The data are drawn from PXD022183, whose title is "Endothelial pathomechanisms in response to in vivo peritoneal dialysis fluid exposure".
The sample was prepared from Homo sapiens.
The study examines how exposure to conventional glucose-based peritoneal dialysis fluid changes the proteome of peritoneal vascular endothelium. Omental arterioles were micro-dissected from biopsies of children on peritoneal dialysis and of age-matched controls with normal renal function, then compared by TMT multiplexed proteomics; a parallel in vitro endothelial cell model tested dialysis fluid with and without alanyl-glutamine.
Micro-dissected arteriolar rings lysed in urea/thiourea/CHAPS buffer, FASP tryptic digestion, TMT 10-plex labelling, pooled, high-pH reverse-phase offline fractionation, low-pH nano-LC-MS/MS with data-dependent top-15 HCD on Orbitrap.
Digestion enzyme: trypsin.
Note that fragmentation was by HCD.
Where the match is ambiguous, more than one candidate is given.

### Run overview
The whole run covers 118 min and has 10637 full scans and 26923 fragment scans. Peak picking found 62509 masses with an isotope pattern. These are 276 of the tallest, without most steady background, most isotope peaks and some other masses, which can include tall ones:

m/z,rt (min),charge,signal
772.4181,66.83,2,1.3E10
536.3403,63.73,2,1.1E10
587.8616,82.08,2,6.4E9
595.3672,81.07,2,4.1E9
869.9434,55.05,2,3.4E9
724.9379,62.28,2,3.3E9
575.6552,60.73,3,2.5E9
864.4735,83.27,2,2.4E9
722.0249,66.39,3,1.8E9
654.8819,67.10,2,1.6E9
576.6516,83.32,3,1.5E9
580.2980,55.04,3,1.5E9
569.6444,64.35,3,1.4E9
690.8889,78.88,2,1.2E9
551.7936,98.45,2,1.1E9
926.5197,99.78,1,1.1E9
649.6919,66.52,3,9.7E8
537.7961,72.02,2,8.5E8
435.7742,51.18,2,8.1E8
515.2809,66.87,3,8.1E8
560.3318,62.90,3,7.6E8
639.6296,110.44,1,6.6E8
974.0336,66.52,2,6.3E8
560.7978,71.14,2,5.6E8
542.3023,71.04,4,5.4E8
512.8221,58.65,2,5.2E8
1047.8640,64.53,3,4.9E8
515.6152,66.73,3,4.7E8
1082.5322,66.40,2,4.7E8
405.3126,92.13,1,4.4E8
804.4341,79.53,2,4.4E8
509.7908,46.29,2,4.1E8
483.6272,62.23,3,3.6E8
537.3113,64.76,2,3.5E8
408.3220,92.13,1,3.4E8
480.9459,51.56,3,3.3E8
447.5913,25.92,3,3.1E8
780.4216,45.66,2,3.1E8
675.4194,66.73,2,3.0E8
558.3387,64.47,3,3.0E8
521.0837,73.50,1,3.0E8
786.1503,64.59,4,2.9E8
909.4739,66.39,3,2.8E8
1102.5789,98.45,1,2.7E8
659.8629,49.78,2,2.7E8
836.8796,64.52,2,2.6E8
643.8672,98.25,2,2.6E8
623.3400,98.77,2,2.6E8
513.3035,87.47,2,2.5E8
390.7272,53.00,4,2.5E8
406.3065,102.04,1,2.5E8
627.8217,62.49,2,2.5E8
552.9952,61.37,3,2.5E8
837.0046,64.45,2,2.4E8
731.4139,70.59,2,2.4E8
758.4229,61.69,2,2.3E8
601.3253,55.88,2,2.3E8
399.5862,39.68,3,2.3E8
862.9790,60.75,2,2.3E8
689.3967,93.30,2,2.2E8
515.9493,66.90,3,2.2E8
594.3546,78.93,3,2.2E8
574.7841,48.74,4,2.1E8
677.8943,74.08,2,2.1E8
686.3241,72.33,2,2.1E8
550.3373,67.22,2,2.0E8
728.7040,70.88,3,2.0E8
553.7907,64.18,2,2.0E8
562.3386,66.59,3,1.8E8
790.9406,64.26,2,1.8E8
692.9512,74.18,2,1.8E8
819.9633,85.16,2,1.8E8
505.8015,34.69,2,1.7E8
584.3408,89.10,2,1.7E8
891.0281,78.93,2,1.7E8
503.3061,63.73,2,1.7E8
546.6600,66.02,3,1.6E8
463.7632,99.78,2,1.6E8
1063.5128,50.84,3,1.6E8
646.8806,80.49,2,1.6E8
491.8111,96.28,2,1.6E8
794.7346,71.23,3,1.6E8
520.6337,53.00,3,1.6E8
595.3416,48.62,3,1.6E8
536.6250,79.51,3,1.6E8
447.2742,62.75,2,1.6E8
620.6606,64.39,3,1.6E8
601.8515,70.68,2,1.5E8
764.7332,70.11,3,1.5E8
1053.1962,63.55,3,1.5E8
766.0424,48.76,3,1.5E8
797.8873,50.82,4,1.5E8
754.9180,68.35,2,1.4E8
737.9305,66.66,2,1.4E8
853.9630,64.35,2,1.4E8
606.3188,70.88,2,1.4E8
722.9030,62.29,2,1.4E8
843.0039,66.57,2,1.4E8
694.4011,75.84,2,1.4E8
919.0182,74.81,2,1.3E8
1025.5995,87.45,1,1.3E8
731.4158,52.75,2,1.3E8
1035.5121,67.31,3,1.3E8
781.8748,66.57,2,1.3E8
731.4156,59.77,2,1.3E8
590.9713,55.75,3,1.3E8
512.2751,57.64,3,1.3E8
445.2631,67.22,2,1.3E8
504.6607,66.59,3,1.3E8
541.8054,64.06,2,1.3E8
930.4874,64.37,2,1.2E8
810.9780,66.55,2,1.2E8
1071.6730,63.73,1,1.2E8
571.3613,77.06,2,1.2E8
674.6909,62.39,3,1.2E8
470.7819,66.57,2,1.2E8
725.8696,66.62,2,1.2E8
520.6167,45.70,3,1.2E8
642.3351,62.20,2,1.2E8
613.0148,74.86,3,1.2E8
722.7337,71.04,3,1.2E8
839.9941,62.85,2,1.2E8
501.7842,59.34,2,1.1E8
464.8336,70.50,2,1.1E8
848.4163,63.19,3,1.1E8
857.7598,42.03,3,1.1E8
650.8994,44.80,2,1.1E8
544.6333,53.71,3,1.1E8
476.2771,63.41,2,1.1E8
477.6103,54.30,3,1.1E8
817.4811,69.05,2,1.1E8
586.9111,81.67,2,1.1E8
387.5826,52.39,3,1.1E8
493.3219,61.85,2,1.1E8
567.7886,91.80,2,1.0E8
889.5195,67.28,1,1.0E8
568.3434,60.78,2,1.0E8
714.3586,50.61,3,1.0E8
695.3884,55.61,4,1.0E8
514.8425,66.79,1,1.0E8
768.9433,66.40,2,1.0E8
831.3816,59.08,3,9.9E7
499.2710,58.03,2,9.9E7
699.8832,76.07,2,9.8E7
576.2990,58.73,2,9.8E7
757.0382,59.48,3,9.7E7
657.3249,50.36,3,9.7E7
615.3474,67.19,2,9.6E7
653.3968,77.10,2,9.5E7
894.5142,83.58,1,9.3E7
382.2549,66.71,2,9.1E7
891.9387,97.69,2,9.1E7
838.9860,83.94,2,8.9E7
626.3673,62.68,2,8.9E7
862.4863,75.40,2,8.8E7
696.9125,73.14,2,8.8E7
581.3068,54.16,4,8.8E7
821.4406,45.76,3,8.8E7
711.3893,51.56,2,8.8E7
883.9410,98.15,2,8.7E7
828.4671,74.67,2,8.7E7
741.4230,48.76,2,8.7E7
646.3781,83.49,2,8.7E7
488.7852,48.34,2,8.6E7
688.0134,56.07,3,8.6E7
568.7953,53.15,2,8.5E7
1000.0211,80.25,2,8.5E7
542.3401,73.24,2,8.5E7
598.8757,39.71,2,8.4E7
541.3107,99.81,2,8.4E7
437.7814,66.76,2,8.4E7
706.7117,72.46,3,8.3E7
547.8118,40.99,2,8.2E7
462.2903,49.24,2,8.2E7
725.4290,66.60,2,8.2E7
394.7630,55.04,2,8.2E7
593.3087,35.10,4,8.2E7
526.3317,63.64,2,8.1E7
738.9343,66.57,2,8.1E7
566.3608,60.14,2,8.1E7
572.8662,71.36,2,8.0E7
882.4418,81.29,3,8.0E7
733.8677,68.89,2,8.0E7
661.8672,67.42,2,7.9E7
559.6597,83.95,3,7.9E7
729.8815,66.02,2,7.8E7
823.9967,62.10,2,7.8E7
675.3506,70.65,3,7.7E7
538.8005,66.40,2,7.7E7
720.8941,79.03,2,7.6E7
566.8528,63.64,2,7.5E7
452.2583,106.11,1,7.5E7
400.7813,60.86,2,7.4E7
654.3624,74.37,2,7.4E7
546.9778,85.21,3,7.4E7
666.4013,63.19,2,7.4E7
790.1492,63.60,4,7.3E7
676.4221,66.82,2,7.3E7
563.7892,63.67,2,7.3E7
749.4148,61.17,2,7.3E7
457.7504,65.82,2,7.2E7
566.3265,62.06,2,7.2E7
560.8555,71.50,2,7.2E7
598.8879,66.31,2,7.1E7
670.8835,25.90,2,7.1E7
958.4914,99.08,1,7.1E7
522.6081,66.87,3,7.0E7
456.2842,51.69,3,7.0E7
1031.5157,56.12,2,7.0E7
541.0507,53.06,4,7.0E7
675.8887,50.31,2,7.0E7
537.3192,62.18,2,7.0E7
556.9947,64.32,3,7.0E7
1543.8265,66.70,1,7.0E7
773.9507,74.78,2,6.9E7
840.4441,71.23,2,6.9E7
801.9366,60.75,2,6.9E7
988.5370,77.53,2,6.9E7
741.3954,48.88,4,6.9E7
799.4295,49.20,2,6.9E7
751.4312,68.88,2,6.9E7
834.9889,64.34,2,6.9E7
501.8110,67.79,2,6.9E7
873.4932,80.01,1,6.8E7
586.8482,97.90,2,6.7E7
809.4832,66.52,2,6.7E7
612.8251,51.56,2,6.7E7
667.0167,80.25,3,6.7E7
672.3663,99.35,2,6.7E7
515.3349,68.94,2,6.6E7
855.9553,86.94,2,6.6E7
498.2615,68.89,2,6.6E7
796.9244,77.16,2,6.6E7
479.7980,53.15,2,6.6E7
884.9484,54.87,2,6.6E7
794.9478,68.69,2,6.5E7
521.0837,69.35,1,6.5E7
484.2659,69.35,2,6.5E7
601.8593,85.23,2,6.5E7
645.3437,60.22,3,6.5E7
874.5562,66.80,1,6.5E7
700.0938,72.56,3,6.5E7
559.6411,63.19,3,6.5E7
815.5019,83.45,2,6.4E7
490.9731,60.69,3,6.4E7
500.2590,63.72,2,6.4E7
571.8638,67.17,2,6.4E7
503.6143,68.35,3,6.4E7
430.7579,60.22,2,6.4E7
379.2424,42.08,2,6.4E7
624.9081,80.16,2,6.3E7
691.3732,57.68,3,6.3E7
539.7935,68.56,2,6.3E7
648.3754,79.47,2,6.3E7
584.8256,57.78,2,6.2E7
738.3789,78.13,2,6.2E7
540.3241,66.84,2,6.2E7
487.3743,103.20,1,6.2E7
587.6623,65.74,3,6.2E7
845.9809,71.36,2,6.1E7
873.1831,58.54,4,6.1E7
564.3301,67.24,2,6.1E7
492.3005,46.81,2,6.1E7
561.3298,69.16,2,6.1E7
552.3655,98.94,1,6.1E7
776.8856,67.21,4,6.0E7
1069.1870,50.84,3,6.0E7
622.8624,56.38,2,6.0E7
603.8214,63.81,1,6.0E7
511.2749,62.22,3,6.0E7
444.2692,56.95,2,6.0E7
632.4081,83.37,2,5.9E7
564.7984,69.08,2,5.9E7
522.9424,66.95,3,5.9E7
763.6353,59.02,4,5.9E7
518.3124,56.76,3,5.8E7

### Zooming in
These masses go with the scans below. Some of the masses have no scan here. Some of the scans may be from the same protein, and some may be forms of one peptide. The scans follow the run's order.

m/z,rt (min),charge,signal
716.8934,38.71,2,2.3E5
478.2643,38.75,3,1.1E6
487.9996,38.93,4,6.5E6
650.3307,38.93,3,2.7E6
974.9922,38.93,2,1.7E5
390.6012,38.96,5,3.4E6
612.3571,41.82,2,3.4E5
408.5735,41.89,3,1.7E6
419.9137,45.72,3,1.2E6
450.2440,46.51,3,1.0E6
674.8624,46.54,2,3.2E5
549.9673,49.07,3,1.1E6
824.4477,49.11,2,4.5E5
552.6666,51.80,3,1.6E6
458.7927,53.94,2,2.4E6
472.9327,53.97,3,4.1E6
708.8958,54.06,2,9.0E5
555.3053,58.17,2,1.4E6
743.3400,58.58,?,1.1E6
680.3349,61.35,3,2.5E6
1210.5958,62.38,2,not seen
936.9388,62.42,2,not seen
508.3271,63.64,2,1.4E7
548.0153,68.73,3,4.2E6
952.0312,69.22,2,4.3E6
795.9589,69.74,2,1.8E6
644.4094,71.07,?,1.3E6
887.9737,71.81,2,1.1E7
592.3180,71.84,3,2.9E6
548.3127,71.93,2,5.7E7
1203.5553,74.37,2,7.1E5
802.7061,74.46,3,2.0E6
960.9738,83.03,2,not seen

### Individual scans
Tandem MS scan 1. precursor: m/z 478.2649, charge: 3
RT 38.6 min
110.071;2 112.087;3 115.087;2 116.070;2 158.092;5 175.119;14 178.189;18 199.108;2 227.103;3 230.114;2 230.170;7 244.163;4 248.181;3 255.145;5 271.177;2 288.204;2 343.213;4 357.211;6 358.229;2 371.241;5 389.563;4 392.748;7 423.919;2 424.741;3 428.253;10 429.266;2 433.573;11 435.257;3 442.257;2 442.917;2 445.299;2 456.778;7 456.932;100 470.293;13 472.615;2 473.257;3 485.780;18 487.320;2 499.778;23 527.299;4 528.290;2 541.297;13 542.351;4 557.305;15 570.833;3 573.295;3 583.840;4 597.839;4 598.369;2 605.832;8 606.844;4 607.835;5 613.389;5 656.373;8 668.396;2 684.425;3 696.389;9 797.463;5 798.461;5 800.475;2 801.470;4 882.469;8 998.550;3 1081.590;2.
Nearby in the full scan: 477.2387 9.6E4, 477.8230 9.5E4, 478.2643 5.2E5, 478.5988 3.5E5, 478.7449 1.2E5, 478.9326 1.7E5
Annotated peaks:
- 112.087: R-NH3 immonium
- 158.092: y1-NH3
- 175.119: y1
- 230.170: cleaved tag
- 244.163: b2++
- 271.177: y2-NH3
- 288.204: y2
- 357.211: b4++
- 371.241: y3-CH4SO
- 435.257: b6++
- 456.932: precursor-CH4SO+++
- 470.293: b2-NH3
- 487.320: b2
- 499.778: b7++
- 557.305: y5-CH4SO
- 573.295: b8++
- 656.373: y6-CH4SO
- 696.389: b4-NH3
- 882.469: y8-CH4SO
- 998.550: b7
- 1081.590: b8-CH4SO
Best match: (tmt)-TRPEVGEM(ox)LR
Chance of being right: 99%

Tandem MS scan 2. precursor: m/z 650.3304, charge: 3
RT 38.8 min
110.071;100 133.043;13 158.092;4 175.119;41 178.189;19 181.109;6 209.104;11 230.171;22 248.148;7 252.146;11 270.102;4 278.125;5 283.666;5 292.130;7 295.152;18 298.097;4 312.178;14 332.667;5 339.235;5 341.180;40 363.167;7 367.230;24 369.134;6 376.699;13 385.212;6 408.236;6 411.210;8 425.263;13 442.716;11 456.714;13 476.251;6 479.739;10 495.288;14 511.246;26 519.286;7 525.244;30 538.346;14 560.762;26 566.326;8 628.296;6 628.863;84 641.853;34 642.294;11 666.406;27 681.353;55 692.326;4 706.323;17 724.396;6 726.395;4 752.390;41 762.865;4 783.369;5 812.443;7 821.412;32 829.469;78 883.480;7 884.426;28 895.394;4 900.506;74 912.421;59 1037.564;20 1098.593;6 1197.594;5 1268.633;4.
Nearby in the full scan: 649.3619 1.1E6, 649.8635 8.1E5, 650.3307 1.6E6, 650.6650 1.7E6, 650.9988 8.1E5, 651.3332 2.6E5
Annotated peaks:
- 110.071: H immonium
- 133.043: C(cam) immonium
- 158.092: y1-NH3
- 175.119: y1
- 181.109: HA-CO internal
- 209.104: HA internal
- 230.171: cleaved tag
- 248.148: b2++
- 270.102: C(cam)H-CO internal
- 283.666: b3++
- 292.130: YQ internal
- 295.152: y2-NH3
- 298.097: C(cam)H internal
- 312.178: y2
- 332.667: b4-NH3++
- 339.235: a1
- 341.180: b4++
- 363.167: AYQ internal
- 367.230: b1
- 369.134: AC(cam)H internal
- 376.699: b5++
- 408.236: y3-NH3
- 425.263: y3
- 456.714: b6++
- 476.251: AYQI internal
- 495.288: b2
- 519.286: y8++
- 525.244: b7++
- 538.346: y4
- 560.762: b8++
- 566.326: b3
- 642.294: b9++
- 666.406: y5
- 681.353: b4
- 706.323: b10++
- 724.396: a5
- 752.390: b5
- 762.865: b11++
- 783.369: y13-NH3++
- 812.443: y6-NH3
- 829.469: y6
- 883.480: y7-NH3
- 884.426: a6
- 895.394: b6-NH3
- 900.506: y7
- 912.421: b6
- 1037.564: y8
- 1197.594: y9
- 1268.633: y10
Best match: (tmt)-HQADAC(cam)HAYQIIHR
Chance of being right: 99%

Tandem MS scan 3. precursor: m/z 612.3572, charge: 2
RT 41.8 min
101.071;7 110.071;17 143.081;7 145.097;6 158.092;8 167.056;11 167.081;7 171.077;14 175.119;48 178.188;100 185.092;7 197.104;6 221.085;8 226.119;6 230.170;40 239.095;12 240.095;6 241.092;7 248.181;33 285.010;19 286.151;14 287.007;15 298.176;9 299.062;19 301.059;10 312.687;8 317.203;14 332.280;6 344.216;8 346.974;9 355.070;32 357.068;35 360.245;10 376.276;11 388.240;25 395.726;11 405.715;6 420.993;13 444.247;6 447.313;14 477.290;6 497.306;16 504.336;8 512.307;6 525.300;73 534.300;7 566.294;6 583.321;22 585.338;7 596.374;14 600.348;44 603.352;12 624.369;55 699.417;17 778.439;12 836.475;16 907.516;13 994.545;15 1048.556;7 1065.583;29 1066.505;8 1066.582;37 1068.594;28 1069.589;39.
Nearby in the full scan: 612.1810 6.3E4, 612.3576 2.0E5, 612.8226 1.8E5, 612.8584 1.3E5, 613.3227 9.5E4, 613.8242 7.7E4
Annotated peaks:
- 101.071: Q immonium
- 110.071: H immonium
- 158.092: y1-NH3
- 175.119: y1
- 230.170: cleaved tag
- 286.151: y2-NH3
- 298.176: PSL internal
- 312.687: b4++
- 317.203: b1
- 360.245: a2
- 388.240: b2
- 395.726: b6-H2O++
- 497.306: a3
- 525.300: b3
- 583.321: y5-NH3
- 596.374: a4
- 600.348: y5
- 603.352: precursor-H2O++
- 624.369: b4
- 699.417: y6
- 836.475: y7
- 907.516: y8
Best match: (tmt)-SAHVPSLQR
Chance of being right: 95%

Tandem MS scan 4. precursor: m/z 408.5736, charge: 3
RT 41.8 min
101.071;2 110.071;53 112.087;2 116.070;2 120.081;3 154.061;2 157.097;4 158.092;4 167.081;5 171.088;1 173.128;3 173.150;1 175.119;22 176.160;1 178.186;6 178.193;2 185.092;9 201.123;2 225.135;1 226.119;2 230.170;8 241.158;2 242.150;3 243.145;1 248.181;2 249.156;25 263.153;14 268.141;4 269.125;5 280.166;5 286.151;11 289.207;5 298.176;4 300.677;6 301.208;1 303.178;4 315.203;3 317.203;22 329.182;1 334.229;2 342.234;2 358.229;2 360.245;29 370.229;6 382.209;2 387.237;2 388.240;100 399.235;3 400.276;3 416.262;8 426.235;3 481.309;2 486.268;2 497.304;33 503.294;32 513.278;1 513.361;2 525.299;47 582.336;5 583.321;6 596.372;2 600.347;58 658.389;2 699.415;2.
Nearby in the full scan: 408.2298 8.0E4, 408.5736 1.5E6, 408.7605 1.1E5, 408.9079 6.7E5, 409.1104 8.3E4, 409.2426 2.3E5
Same neutral mass as scan 3, at another charge and at about the same time. Recurring here: that scan's b1, b2, b3, y1, y5 and y6.
Annotated peaks:
- 101.071: Q immonium
- 110.071: H immonium
- 112.087: R-NH3 immonium
- 157.097: PS-CO internal
- 158.092: y1-NH3
- 167.081: PS-H2O internal
- 173.128: SL-CO internal
- 175.119: y1
- 185.092: PS internal
- 201.123: SL internal
- 230.170: cleaved tag
- 242.150: LQ internal
- 243.145: y4-H2O++
- 263.153: b3++
- 280.166: PSL-H2O internal
- 286.151: y2-NH3
- 289.207: a1
- 298.176: PSL internal
- 300.677: y5++
- 303.178: y2
- 317.203: b1
- 329.182: SLQ internal
- 360.245: a2
- 370.229: b2-H2O
- 388.240: b2
- 399.235: y3-NH3
- 416.262: y3
- 426.235: PSLQ internal
- 486.268: y4-NH3
- 497.304: a3
- 503.294: y4
- 525.299: b3
- 582.336: y5-H2O
- 583.321: y5-NH3
- 600.347: y5
- 699.415: y6
Best match: (tmt)-SAHVPSLQR
Chance of being right: 99%

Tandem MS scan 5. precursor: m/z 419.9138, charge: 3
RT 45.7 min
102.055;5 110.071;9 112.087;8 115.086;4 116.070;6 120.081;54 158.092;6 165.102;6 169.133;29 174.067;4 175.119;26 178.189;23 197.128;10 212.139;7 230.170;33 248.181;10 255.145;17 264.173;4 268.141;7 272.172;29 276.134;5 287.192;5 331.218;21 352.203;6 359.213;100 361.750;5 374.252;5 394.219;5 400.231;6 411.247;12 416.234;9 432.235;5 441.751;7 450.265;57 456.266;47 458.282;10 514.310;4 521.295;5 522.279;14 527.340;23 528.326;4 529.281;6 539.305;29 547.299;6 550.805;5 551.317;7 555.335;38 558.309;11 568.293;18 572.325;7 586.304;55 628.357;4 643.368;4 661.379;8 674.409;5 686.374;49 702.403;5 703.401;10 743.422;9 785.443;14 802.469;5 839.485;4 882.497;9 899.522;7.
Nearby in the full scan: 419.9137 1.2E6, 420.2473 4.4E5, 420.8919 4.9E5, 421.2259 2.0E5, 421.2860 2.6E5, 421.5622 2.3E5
Annotated peaks:
- 102.055: E immonium
- 112.087: R-NH3 immonium
- 120.081: F immonium
- 158.092: y1-NH3
- 169.133: PV-CO internal
- 175.119: y1
- 197.128: PV internal
- 230.170: cleaved tag
- 255.145: y2-NH3
- 272.172: y2
- 276.134: FQ internal
- 331.218: a1
- 352.203: y5++
- 359.213: b1
- 411.247: y3-NH3
- 432.235: FQR internal
- 441.751: y7-NH3++
- 450.265: y7++
- 456.266: b2
- 527.340: a3
- 539.305: y4-NH3
- 555.335: b3
- 628.357: PVFQR internal
- 674.409: a4
- 686.374: y5-NH3
- 702.403: b4
- 703.401: y5
- 785.443: y6-NH3
- 802.469: y6
- 882.497: y7-NH3
- 899.522: y7
Best match: (tmt)-EPVFQRPR
Chance of being right: 99%

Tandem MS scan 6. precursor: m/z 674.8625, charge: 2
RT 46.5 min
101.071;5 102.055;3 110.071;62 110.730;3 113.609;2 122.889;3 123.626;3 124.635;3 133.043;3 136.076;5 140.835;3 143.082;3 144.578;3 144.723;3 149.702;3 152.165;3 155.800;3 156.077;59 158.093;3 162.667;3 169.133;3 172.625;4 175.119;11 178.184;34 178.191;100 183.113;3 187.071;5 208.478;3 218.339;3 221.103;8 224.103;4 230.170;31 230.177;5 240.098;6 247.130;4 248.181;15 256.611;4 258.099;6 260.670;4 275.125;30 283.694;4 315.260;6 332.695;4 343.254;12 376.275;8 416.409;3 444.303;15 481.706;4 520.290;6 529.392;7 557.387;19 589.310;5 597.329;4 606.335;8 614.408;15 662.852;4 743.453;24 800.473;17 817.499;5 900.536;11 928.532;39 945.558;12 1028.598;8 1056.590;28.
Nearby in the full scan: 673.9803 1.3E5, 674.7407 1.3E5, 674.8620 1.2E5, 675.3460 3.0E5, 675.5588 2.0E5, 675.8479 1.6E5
Annotated peaks:
- 101.071: Q immonium
- 102.055: E immonium
- 110.071: H immonium
- 156.077: y1
- 187.071: GE internal
- 230.170: cleaved tag
- 275.125: y2-H2O
- 315.260: a1
- 343.254: b1
- 444.303: b2
- 529.392: a3
- 557.387: b3
- 597.329: b9++
- 614.408: b4
- 743.453: b5
- 800.473: b6
- 900.536: a7
- 928.532: b7
- 1028.598: a8
- 1056.590: b8
Best match: (tmt)-LTIGEGQQHH
Chance of being right: 99%

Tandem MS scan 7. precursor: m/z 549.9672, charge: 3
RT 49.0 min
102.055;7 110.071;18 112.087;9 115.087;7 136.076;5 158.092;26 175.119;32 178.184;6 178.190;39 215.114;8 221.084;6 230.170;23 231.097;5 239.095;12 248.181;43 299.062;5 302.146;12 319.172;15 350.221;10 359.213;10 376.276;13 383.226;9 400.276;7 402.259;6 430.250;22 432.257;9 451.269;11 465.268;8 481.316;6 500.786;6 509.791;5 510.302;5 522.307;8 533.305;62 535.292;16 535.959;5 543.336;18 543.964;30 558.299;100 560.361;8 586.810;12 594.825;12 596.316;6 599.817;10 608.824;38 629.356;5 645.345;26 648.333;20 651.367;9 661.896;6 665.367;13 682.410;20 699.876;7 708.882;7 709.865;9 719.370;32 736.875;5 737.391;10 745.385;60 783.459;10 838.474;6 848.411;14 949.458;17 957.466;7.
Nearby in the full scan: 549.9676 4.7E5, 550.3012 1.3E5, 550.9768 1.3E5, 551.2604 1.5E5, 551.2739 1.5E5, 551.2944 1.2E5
Annotated peaks:
- 102.055: E immonium
- 112.087: R-NH3 immonium
- 158.092: y1-NH3
- 175.119: y1
- 215.114: y2-NH3
- 230.170: cleaved tag
- 231.097: TE internal
- 302.146: y3-NH3
- 319.172: y3
- 350.221: b4++
- 359.213: b1
- 402.259: a2
- 430.250: b2
- 432.257: y4
- 465.268: b6++
- 500.786: b7++
- 533.305: y5
- 543.336: b3
- 543.964: precursor-H2O+++
- 558.299: b8++
- 599.817: b9-H2O++
- 608.824: b9++
- 645.345: y12++
- 648.333: y6
- 665.367: b10++
- 682.410: b4-NH3
- 699.876: b11-H2O++
- 708.882: b11++
- 719.370: y7
- 737.391: b12++
- 783.459: b5-NH3
- 848.411: y8
- 949.458: y9
Best match: (tmt)-EALRTEADTISGR
Chance of being right: 99%

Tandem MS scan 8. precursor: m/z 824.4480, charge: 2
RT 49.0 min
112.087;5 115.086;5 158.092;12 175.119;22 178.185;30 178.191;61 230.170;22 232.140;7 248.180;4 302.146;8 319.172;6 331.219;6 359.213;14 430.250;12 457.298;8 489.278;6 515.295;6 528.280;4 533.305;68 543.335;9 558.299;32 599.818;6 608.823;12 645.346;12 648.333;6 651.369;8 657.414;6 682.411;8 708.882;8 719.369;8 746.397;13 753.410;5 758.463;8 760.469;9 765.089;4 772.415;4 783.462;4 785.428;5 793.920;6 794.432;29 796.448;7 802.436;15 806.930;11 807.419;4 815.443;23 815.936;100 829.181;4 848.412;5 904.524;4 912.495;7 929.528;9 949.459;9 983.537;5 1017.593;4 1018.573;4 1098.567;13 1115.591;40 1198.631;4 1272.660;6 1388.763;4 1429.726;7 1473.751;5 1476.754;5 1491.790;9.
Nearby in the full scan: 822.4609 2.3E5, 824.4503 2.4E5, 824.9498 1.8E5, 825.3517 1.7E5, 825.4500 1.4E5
Same neutral mass as scan 7, in a different charge state and at about the same time. Shared peaks include scan 7's y1, y3, y5, y6, y7, y8, y9 and y12++.
Annotated peaks:
- 112.087: R-NH3 immonium
- 158.092: y1-NH3
- 175.119: y1
- 230.170: cleaved tag
- 232.140: y2
- 302.146: y3-NH3
- 319.172: y3
- 331.219: a1
- 359.213: b1
- 430.250: b2
- 515.295: y5-H2O
- 533.305: y5
- 543.335: b3
- 558.299: b8++
- 599.818: b9-H2O++
- 608.823: b9++
- 645.346: y12++
- 648.333: y6
- 682.411: b4-NH3
- 708.882: b11++
- 719.369: y7
- 783.462: b5-NH3
- 815.443: precursor-H2O++
- 815.936: precursor-NH3++
- 848.412: y8
- 912.495: b6-NH3
- 929.528: b6
- 949.459: y9
- 983.537: b7-NH3
- 1098.567: b8-NH3
- 1115.591: b8
- 1198.631: b9-H2O
- 1272.660: y12-NH3
Best match: (tmt)-EALRTEADTISGR
Chance of being right: 99%

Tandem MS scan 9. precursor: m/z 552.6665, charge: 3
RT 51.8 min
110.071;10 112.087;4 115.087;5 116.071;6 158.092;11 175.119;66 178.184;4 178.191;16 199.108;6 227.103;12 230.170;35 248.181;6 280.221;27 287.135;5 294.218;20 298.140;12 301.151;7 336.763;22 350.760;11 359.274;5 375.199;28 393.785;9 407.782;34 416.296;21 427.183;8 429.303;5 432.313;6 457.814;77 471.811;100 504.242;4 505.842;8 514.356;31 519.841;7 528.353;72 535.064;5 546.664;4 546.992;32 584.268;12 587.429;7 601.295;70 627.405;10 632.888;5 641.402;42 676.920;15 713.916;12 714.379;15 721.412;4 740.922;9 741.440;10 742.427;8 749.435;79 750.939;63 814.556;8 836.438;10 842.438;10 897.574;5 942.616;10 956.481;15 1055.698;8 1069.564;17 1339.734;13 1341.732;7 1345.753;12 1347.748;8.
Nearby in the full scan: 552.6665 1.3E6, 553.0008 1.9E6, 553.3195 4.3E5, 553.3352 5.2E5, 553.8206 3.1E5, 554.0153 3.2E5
Annotated peaks:
- 112.087: R-NH3 immonium
- 158.092: y1-NH3
- 175.119: y1
- 199.108: PE-CO internal
- 227.103: PE internal
- 230.170: cleaved tag
- 287.135: y2-NH3
- 294.218: b1++
- 298.140: PEA internal
- 301.151: y5++
- 350.760: b2++
- 375.199: y3
- 407.782: b3++
- 427.183: PEAE internal
- 471.811: b4++
- 504.242: y4
- 519.841: b5-NH3++
- 528.353: b5++
- 546.664: precursor-H2O+++
- 546.992: precursor-NH3+++
- 584.268: y5-NH3
- 587.429: b1
- 601.295: y5
- 632.888: b7-NH3++
- 641.402: b7++
- 676.920: b8++
- 714.379: y6
- 741.440: b9++
- 814.556: b3
- 842.438: y7
- 942.616: b4
- 956.481: y8
- 1055.698: b5
- 1069.564: y9
Best match: (tmt)-K(tmt)INQLPEAER
Chance of being right: 99%

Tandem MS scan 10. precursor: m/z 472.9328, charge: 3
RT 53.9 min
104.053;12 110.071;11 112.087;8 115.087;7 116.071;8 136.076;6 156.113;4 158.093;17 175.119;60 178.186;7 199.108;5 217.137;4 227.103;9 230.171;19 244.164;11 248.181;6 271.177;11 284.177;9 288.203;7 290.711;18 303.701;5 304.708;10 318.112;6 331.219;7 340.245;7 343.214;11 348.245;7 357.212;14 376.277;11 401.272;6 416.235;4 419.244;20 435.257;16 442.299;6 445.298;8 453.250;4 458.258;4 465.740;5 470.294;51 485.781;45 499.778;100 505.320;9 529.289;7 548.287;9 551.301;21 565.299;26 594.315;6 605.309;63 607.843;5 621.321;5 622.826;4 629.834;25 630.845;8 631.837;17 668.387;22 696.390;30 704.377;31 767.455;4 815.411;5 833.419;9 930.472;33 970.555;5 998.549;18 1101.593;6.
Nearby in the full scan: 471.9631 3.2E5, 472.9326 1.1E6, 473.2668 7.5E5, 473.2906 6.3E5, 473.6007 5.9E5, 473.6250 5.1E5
Against scan 1, this peptide measures about 16.00 Da lighter. Shared peaks include that scan's b2++, b4++, b6++, b7, b7++, y1 and y2. Moved by the same mass, divided by the ion's charge: that scan's b8++ to 565.299.
Annotated peaks:
- 104.053: M immonium
- 112.087: R-NH3 immonium
- 158.093: y1-NH3
- 175.119: y1
- 199.108: PE-CO internal
- 227.103: PE internal
- 230.171: cleaved tag
- 244.164: b2++
- 271.177: y2-NH3
- 284.177: b3-NH3++
- 288.203: y2
- 318.112: GEM internal
- 331.219: b1
- 357.212: b4++
- 419.244: y3
- 435.257: b6++
- 465.740: y8++
- 470.294: b2-NH3
- 499.778: b7++
- 548.287: y4
- 565.299: b8++
- 605.309: y5
- 696.390: b4-NH3
- 704.377: y6
- 815.411: y7-H2O
- 833.419: y7
- 930.472: y8
- 970.555: a7
- 998.549: b7
Best match: (tmt)-TRPEVGEMLR
Chance of being right: 99%

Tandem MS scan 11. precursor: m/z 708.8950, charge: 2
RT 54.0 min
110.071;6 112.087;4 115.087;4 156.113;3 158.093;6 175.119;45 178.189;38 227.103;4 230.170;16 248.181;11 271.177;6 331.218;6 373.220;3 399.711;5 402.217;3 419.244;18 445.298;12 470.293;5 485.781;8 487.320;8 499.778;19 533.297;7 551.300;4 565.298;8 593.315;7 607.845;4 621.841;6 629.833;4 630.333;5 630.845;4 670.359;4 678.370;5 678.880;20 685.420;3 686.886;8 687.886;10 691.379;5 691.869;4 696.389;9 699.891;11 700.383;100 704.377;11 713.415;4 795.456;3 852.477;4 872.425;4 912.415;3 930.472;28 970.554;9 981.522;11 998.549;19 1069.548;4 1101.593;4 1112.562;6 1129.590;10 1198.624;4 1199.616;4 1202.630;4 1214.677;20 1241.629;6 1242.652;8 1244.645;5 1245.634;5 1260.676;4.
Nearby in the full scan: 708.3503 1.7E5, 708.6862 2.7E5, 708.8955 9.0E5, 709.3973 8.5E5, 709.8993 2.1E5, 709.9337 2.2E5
The same neutral mass as scan 10, at another charge and at about the same time. Recurring here: that scan's b1, b7, b7++, b8++, y1, y3, y6 and y8.
Annotated peaks:
- 112.087: R-NH3 immonium
- 158.093: y1-NH3
- 175.119: y1
- 227.103: PE internal
- 230.170: cleaved tag
- 271.177: y2-NH3
- 331.218: b1
- 402.217: y3-NH3
- 419.244: y3
- 470.293: b2-NH3
- 487.320: b2
- 499.778: b7++
- 565.298: b8++
- 621.841: b9++
- 685.420: a4
- 696.389: b4-NH3
- 699.891: precursor-H2O++
- 700.383: precursor-NH3++
- 704.377: y6
- 713.415: b4
- 795.456: b5-NH3
- 852.477: b6-NH3
- 930.472: y8
- 970.554: a7
- 981.522: b7-NH3
- 998.549: b7
- 1069.548: y9-NH3
- 1101.593: a8
- 1112.562: b8-NH3
- 1129.590: b8
Best match: (tmt)-TRPEVGEMLR
Chance of being right: 99%

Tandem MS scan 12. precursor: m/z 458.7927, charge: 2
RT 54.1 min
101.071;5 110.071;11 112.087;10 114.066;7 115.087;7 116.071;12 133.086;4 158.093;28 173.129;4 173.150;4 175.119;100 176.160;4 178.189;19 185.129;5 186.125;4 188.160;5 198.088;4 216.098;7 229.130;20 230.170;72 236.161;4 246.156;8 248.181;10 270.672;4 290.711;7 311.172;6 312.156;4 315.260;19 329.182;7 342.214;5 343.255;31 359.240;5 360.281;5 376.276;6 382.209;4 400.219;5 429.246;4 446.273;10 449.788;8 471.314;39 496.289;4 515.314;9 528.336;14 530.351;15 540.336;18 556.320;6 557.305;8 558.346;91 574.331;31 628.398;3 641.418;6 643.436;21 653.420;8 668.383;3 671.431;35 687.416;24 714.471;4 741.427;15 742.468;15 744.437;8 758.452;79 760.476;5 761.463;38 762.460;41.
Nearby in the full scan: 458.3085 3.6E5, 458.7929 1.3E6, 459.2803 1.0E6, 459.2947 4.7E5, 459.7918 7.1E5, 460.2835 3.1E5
Annotated peaks:
- 112.087: R-NH3 immonium
- 158.093: y1-NH3
- 175.119: y1
- 185.129: LA internal
- 198.088: GGT-H2O internal
- 216.098: GGT internal
- 229.130: y2-NH3
- 230.170: cleaved tag
- 246.156: y2
- 315.260: a1
- 329.182: GGTL internal
- 342.214: y3-NH3
- 343.255: b1
- 359.240: y3
- 449.788: precursor-H2O++
- 530.351: a4
- 540.336: b4-H2O
- 556.320: y6-H2O
- 557.305: y6-NH3
- 558.346: b4
- 574.331: y6
- 643.436: a5
- 653.420: b5-H2O
- 671.431: b5
- 714.471: a6
- 742.468: b6
Best match: (tmt)-LGGTLAR
Chance of being right: 75%

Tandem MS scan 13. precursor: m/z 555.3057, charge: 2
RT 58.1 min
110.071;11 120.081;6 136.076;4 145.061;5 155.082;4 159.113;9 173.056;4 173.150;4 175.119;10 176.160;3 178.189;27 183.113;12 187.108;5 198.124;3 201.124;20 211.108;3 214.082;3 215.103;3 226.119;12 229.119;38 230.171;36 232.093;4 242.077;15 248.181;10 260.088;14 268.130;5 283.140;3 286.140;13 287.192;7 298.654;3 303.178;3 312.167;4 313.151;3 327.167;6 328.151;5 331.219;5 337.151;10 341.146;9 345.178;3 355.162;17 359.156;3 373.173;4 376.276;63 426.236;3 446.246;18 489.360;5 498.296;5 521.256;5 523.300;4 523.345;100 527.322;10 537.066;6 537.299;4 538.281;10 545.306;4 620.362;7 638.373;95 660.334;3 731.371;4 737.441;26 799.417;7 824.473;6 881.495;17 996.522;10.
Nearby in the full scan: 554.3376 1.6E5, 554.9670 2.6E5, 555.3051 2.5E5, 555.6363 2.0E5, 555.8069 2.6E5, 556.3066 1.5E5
Annotated peaks:
- 120.081: F immonium
- 145.061: GS internal
- 159.113: SV-CO internal
- 173.056: DG internal
- 187.108: SV internal
- 201.124: a2
- 211.108: b2-H2O
- 215.103: VD internal
- 229.119: b2
- 230.171: cleaved tag
- 242.077: DGS-H2O internal
- 260.088: DGS internal
- 268.130: b3-H2O
- 286.140: b3
- 345.178: a4
- 355.162: b4-H2O
- 359.156: DGSV internal
- 373.173: b4
- 376.276: y1
- 523.345: y2
- 620.362: y3-H2O
- 638.373: y3
- 737.441: y4
- 824.473: y5
- 881.495: y6
- 996.522: y7
Best match: LDGSVDFK(tmt)
Chance of being right: 99%

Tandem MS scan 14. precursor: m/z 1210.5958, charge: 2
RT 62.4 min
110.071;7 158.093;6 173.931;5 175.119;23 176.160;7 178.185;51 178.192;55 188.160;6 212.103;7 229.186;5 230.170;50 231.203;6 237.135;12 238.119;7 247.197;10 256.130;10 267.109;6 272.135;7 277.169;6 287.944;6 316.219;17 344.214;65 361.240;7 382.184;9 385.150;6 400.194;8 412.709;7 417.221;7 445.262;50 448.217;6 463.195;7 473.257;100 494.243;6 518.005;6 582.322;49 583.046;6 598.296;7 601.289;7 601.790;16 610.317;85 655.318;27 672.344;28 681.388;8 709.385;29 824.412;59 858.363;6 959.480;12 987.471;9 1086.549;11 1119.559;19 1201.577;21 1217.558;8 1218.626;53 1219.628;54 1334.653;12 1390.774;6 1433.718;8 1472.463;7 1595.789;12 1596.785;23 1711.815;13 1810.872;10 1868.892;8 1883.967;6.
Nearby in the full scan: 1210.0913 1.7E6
Annotated peaks:
- 110.071: H immonium
- 158.093: y1-NH3
- 175.119: y1
- 230.170: cleaved tag
- 237.135: HV internal
- 238.119: GPT-H2O internal
- 256.130: GPT internal
- 267.109: EH internal
- 272.135: y2-NH3
- 316.219: a1
- 344.214: b1
- 400.194: y3-NH3
- 417.221: y3
- 445.262: a2
- 473.257: b2
- 582.322: a3
- 598.296: y5-NH3
- 610.317: b3
- 655.318: y6-NH3
- 672.344: y6
- 681.388: a4
- 709.385: b4
- 824.412: b5
- 959.480: a6
- 987.471: b6
- 1086.549: b7
- 1119.559: y11
- 1201.577: b8
- 1218.626: y12
- 1219.628: y12 13C
- 1595.789: y15
- 1596.785: y15 13C
Best match: (tmt)-NEHVDYVDVGGAYVGPTQNR as its M+1 isotope
Chance of being right: 99%

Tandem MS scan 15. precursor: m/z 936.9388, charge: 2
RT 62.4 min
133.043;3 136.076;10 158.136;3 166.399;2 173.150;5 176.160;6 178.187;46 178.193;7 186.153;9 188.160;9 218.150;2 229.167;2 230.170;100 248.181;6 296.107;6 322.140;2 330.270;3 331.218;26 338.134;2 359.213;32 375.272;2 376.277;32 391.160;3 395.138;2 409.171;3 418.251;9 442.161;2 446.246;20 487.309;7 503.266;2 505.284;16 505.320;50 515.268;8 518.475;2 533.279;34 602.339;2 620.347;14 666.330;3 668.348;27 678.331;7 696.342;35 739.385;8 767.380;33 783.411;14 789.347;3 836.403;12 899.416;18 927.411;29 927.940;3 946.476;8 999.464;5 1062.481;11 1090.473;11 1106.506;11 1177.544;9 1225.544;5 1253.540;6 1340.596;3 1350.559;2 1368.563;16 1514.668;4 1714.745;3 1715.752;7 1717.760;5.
Annotated peaks:
- 133.043: C(cam) immonium
- 136.076: Y immonium
- 230.170: cleaved tag
- 322.140: SYA internal
- 331.218: a1
- 338.134: SSY internal
- 359.213: b1
- 376.277: y1
- 395.138: YAC(cam) internal
- 409.171: SSYA internal
- 418.251: a2
- 442.161: YYD internal
- 446.246: b2
- 487.309: y2-H2O
- 505.284: a3
- 505.320: y2
- 515.268: b3-H2O
- 533.279: b3
- 602.339: y3-H2O
- 620.347: y3
- 668.348: a4
- 678.331: b4-H2O
- 696.342: b4
- 739.385: a5
- 767.380: b5
- 783.411: y4
- 899.416: a6
- 927.411: b6
- 927.940: precursor-H2O++
- 946.476: y5
- 1062.481: a7
- 1090.473: b7
- 1106.506: y6
- 1177.544: y7
- 1225.544: a8
- 1253.540: b8
- 1340.596: y8
- 1350.559: b9-H2O
- 1368.563: b9
- 1514.668: y10
Best match: (tmt)-ESSYAC(cam)YYDEK(tmt)
Chance of being right: 99%

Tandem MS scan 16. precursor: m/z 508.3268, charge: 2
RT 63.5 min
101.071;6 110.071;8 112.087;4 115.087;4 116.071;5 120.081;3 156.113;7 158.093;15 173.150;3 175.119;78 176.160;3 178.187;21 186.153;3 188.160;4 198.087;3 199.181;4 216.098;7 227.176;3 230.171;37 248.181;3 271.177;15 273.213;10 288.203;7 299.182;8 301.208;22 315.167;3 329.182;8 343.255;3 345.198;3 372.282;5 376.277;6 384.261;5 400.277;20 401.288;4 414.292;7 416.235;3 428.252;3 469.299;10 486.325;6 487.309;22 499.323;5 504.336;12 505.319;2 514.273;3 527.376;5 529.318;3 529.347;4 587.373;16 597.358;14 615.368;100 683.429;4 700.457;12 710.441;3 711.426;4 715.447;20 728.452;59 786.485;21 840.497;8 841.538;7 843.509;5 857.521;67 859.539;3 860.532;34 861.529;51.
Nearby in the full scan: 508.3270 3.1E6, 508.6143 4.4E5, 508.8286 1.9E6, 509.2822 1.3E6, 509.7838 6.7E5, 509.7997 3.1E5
Annotated peaks:
- 101.071: Q immonium
- 112.087: R-NH3 immonium
- 158.093: y1-NH3
- 175.119: y1
- 198.087: SQ-H2O internal
- 199.181: LI-CO internal
- 216.098: SQ internal
- 227.176: LI internal
- 230.171: cleaved tag
- 271.177: y2-NH3
- 273.213: a1
- 288.203: y2
- 301.208: b1
- 315.167: VSQ internal
- 329.182: SQL internal
- 372.282: a2
- 384.261: y3-NH3
- 400.277: b2
- 401.288: y3
- 428.252: VSQL internal
- 469.299: b3-H2O
- 487.309: b3
- 499.323: precursor-H2O++
- 529.347: y4
- 587.373: a4
- 597.358: b4-H2O
- 615.368: b4
- 700.457: a5
- 710.441: b5-H2O
- 711.426: b5-NH3
- 715.447: y6
- 728.452: b5
- 841.538: b6
Best match: (tmt)-AVSQLIR
Chance of being right: 90%

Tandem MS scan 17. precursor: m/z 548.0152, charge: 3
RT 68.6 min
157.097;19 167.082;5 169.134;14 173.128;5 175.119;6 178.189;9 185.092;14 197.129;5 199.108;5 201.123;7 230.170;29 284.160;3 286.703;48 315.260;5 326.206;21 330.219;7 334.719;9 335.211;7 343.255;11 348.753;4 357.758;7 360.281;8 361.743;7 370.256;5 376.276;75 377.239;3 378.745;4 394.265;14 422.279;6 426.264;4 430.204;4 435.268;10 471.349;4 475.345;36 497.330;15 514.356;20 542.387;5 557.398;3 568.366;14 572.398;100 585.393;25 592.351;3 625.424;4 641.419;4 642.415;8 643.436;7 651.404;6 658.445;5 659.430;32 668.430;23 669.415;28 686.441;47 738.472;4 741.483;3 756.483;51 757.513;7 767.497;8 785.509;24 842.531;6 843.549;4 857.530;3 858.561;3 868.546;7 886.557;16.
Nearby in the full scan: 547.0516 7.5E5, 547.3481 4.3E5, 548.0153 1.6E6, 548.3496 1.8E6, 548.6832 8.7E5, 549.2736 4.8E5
Annotated peaks: no ion series assigned
Best match: no reliable match

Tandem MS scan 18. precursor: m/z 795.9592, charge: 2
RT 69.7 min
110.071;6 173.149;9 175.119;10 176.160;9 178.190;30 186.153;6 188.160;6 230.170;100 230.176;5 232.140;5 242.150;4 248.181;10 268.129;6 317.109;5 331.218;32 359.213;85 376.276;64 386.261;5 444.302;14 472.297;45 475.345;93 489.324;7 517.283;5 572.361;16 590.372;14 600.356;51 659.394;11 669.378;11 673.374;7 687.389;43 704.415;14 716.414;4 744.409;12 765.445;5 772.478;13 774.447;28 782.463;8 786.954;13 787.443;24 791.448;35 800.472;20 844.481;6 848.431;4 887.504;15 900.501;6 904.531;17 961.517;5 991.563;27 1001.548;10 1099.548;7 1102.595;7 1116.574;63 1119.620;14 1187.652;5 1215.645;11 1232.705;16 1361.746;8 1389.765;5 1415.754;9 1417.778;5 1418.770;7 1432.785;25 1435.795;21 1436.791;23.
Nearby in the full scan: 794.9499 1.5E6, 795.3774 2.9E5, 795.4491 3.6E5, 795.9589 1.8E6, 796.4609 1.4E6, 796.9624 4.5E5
Annotated peaks:
- 230.170: cleaved tag
- 242.150: LQ internal
- 317.109: SND internal
- 331.218: a1
- 359.213: b1
- 376.276: y1
- 444.302: a2
- 472.297: b2
- 475.345: y2
- 572.361: a3
- 590.372: y3
- 600.356: b3
- 659.394: a4
- 669.378: b4-H2O
- 687.389: b4
- 704.415: y4
- 772.478: a5
- 782.463: b5-H2O
- 786.954: precursor-H2O++
- 787.443: precursor-NH3++
- 791.448: y5
- 800.472: b5
- 887.504: b6
- 904.531: y6
- 991.563: y7
- 1001.548: b7
- 1099.548: b8-NH3
- 1102.595: y8-NH3
- 1116.574: b8
- 1119.620: y8
- 1187.652: a9
- 1215.645: b9
- 1232.705: y9
Best match: (tmt)-ELQSLSNDVK(tmt)
Chance of being right: 99%

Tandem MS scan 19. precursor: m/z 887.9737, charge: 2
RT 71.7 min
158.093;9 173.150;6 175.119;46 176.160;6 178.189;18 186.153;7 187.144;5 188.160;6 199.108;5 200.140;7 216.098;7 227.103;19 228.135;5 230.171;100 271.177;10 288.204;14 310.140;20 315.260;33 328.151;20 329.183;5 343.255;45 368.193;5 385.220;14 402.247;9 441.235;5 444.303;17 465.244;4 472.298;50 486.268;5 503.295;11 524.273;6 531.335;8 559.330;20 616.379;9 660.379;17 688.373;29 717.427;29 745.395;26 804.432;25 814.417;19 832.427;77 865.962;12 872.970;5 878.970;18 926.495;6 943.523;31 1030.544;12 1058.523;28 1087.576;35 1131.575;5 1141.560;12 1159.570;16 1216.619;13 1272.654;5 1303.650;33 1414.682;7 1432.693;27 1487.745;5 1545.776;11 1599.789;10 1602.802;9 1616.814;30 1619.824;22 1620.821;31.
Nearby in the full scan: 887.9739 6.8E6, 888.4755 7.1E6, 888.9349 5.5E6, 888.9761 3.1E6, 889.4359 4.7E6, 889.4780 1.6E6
Annotated peaks:
- 158.093: y1-NH3
- 175.119: y1
- 199.108: PE-CO internal
- 200.140: NL-CO internal
- 216.098: TN internal
- 227.103: PE internal
- 228.135: NL internal
- 230.171: cleaved tag
- 271.177: y2-NH3
- 288.204: y2
- 310.140: PET-H2O internal
- 315.260: a1
- 328.151: PET internal
- 329.183: LTN internal
- 343.255: b1
- 385.220: y3-NH3
- 402.247: y3
- 441.235: PETL internal
- 444.303: a2
- 472.298: b2
- 486.268: y4-NH3
- 503.295: y4
- 531.335: a3
- 559.330: b3
- 616.379: y5
- 660.379: a4
- 688.373: b4
- 717.427: y6
- 745.395: b5
- 804.432: a6
- 814.417: b6-H2O
- 832.427: b6
- 878.970: precursor-H2O++
- 926.495: y8-NH3
- 943.523: y8
- 1058.523: b8
- 1087.576: y10
- 1131.575: a9
- 1141.560: b9-H2O
- 1159.570: b9
- 1216.619: y11
- 1272.654: b10
- 1303.650: y12
- 1414.682: y13-H2O
- 1432.693: y13
- 1487.745: b12
Best match: (tmt)-LESEGSPETLTNLR
Chance of being right: 99%

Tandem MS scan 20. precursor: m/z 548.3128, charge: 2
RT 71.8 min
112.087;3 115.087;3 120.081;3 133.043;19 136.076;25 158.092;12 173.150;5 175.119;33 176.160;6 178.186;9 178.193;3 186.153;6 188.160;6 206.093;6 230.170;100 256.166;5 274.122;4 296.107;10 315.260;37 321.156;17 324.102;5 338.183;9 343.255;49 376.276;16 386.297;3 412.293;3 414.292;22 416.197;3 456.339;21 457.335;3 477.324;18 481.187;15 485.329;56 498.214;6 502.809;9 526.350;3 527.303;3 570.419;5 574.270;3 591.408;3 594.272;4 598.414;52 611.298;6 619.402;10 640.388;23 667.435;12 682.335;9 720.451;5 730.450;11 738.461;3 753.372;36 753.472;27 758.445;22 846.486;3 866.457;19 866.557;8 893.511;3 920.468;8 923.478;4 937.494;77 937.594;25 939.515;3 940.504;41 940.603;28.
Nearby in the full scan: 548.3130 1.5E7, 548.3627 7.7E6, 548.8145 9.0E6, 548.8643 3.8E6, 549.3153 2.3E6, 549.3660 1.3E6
Annotated peaks:
- 112.087: R-NH3 immonium
- 133.043: C(cam) immonium
- 136.076: Y immonium
- 158.092: y1-NH3
- 175.119: y1
- 230.170: cleaved tag
- 256.166: AAL internal
- 274.122: LC(cam) internal
- 296.107: C(cam)Y-CO internal
- 315.260: a1
- 321.156: y2-NH3
- 324.102: C(cam)Y internal
- 338.183: y2
- 343.255: b1
- 386.297: a2
- 414.292: b2
- 416.197: AALC(cam) internal
- 457.335: a3
- 481.187: y3-NH3
- 485.329: b3
- 498.214: y3
- 570.419: a4
- 594.272: y4-NH3
- 598.414: b4
- 611.298: y4
- 682.335: y5
- 730.450: a5
- 753.372: y6
- 758.445: b5
Best match: (tmt)-LAALC(cam)YR
Chance of being right: 99%

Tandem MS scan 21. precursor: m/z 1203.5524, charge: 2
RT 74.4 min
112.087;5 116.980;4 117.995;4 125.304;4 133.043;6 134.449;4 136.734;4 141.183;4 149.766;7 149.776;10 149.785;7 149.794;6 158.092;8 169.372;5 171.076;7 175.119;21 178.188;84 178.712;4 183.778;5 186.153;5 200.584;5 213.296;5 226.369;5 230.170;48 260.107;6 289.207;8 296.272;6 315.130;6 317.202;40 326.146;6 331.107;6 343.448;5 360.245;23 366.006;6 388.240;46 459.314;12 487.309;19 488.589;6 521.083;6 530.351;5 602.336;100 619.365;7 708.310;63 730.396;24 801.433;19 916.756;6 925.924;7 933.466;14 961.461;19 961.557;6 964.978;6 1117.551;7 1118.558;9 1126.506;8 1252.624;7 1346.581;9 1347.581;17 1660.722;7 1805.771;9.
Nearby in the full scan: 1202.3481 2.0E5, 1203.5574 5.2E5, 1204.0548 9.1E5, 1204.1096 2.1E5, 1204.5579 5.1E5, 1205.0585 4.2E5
Annotated peaks:
- 112.087: R-NH3 immonium
- 133.043: C(cam) immonium
- 158.092: y1-NH3
- 175.119: y1
- 230.170: cleaved tag
- 260.107: C(cam)V internal
- 289.207: a1
- 315.130: DQA internal
- 317.202: b1
- 360.245: a2
- 388.240: b2
- 459.314: a3
- 487.309: b3
- 602.336: b4
- 708.310: y6
- 730.396: b5
- 801.433: b6
- 933.466: a7
- 961.461: b7
- 1117.551: b9
- 1118.558: b9 13C
- 1126.506: y10
- 1346.581: y12
Best match: (tmt)-SAVDQAC(cam)VGYVFGDSTC(cam)GQR
Chance of being right: 99%

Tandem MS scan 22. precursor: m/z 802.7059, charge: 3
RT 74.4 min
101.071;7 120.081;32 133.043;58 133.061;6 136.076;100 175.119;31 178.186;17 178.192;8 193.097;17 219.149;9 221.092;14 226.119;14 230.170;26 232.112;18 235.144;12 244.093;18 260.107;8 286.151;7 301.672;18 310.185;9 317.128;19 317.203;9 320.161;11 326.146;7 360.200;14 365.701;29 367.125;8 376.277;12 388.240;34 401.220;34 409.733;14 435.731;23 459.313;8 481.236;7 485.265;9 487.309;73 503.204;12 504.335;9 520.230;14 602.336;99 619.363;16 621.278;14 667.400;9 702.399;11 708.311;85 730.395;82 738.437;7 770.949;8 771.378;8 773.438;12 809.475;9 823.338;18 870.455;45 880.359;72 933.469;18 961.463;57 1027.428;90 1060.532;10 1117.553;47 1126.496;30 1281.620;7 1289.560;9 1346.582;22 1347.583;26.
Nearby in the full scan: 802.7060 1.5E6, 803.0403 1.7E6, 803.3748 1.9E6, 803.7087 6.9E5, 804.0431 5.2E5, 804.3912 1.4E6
Same neutral mass as scan 21, in a different charge state and at about the same time. The peaks in common include that scan's b4, b5, b7, b9, y1, y6, y10 and y12.
Annotated peaks:
- 101.071: Q immonium
- 120.081: F immonium
- 133.043: C(cam) immonium
- 136.076: Y immonium
- 175.119: y1
- 193.097: GY-CO internal
- 221.092: GY internal
- 230.170: cleaved tag
- 232.112: C(cam)V-CO internal
- 244.093: DQ internal
- 260.107: C(cam)V internal
- 286.151: y2-NH3
- 317.128: C(cam)VG internal
- 317.203: b1
- 320.161: VGY internal
- 360.200: y3
- 388.240: b2
- 459.313: a3
- 487.309: b3
- 503.204: y4-NH3
- 520.230: y4
- 602.336: b4
- 621.278: y5
- 702.399: a5
- 708.311: y6
- 730.395: b5
- 823.338: y7
- 880.359: y8
- 933.469: a7
- 961.463: b7
- 1027.428: y9
- 1060.532: b8
- 1117.553: b9
- 1126.496: y10
- 1289.560: y11
- 1346.582: y12
- 1347.583: y12 13C
Best match: (tmt)-SAVDQAC(cam)VGYVFGDSTC(cam)GQR
Chance of being right: 99%

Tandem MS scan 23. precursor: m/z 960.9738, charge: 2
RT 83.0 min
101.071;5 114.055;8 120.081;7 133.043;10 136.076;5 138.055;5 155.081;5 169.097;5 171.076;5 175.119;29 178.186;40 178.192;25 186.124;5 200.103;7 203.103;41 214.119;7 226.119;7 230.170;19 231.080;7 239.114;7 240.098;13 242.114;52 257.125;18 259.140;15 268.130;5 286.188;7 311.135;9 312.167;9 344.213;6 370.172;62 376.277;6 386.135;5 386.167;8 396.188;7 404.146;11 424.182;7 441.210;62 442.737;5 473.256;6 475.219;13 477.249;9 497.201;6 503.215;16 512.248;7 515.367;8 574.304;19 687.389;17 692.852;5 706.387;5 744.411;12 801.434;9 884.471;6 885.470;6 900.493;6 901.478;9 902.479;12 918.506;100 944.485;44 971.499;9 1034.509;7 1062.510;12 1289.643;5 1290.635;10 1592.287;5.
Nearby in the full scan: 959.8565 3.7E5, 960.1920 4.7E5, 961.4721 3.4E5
Annotated peaks:
- 133.043: C(cam) immonium
- 203.103: y2
- 230.170: cleaved tag
- 344.213: b1
- 473.256: b2
- 574.304: b3
- 687.389: b4
- 744.411: b5
- 801.434: b6
- 884.471: b7-H2O
- 885.470: b7-H2O 13C
- 902.479: b7
- 1034.509: a8
- 1062.510: b8
- 1289.643: b10
Best match: (tmt)-NETLGGTC(cam)LNVGC(cam)IPS
Chance of being right: 99%

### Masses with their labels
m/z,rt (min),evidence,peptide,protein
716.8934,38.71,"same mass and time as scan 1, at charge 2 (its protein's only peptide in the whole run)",(tmt)-TRPEVGEM(ox)LR,RIC8A (rests on one peptide)
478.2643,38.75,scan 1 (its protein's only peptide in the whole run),(tmt)-TRPEVGEM(ox)LR,RIC8A (rests on one peptide)
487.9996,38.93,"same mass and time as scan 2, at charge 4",(tmt)-HQADAC(cam)HAYQIIHR,LGMN
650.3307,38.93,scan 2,(tmt)-HQADAC(cam)HAYQIIHR,LGMN
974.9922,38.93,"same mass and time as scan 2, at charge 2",(tmt)-HQADAC(cam)HAYQIIHR,LGMN
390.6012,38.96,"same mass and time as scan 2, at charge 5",(tmt)-HQADAC(cam)HAYQIIHR,LGMN
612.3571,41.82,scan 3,(tmt)-SAHVPSLQR,ACSS2
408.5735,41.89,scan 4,(tmt)-SAHVPSLQR,ACSS2
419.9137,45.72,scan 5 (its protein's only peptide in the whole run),(tmt)-EPVFQRPR,MRPS23 (rests on one peptide)
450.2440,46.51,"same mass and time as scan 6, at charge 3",(tmt)-LTIGEGQQHH,FGG
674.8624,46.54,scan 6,(tmt)-LTIGEGQQHH,FGG
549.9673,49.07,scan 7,(tmt)-EALRTEADTISGR,OLFML3
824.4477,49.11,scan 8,(tmt)-EALRTEADTISGR,OLFML3
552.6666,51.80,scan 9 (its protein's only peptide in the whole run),(tmt)-K(tmt)INQLPEAER,TMEM126A (rests on one peptide)
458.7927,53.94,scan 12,(tmt)-LGGTLAR (uncertain),"PARVA (or a close relative), if the peptide is right"
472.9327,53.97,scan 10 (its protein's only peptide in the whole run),(tmt)-TRPEVGEMLR,RIC8A (rests on one peptide)
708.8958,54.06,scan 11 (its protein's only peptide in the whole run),(tmt)-TRPEVGEMLR,RIC8A (rests on one peptide)
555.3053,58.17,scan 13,LDGSVDFK(tmt),FGG
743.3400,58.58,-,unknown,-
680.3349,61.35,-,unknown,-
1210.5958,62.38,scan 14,(tmt)-NEHVDYVDVGGAYVGPTQNR as its M+1 isotope,MAOA
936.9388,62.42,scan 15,(tmt)-ESSYAC(cam)YYDEK(tmt),LGMN
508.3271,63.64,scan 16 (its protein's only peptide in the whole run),(tmt)-AVSQLIR,EXOC8 (rests on one peptide)
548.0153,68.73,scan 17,unknown,-
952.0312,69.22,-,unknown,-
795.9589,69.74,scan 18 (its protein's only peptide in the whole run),(tmt)-ELQSLSNDVK(tmt),MMRN2 (rests on one peptide)
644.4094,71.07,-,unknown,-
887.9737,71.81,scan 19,(tmt)-LESEGSPETLTNLR,HACD3
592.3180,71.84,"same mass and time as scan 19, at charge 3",(tmt)-LESEGSPETLTNLR,HACD3
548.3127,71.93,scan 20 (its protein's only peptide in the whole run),(tmt)-LAALC(cam)YR,LDHD (or a close relative) (rests on one peptide)
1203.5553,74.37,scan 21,(tmt)-SAVDQAC(cam)VGYVFGDSTC(cam)GQR,SCP2
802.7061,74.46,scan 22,(tmt)-SAVDQAC(cam)VGYVFGDSTC(cam)GQR,SCP2
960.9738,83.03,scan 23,(tmt)-NETLGGTC(cam)LNVGC(cam)IPS,DLD

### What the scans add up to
- Scans 2 and 15: 2 peptides of Legumain (LGMN, Q99538). These scans cover residues 45-58 and 214-224 of its 433 residues.
- Scans 6 and 13: 2 peptides of Fibrinogen gamma chain (FGG, P02679). These scans cover residues 224-231 and 418-427 of its 453 residues.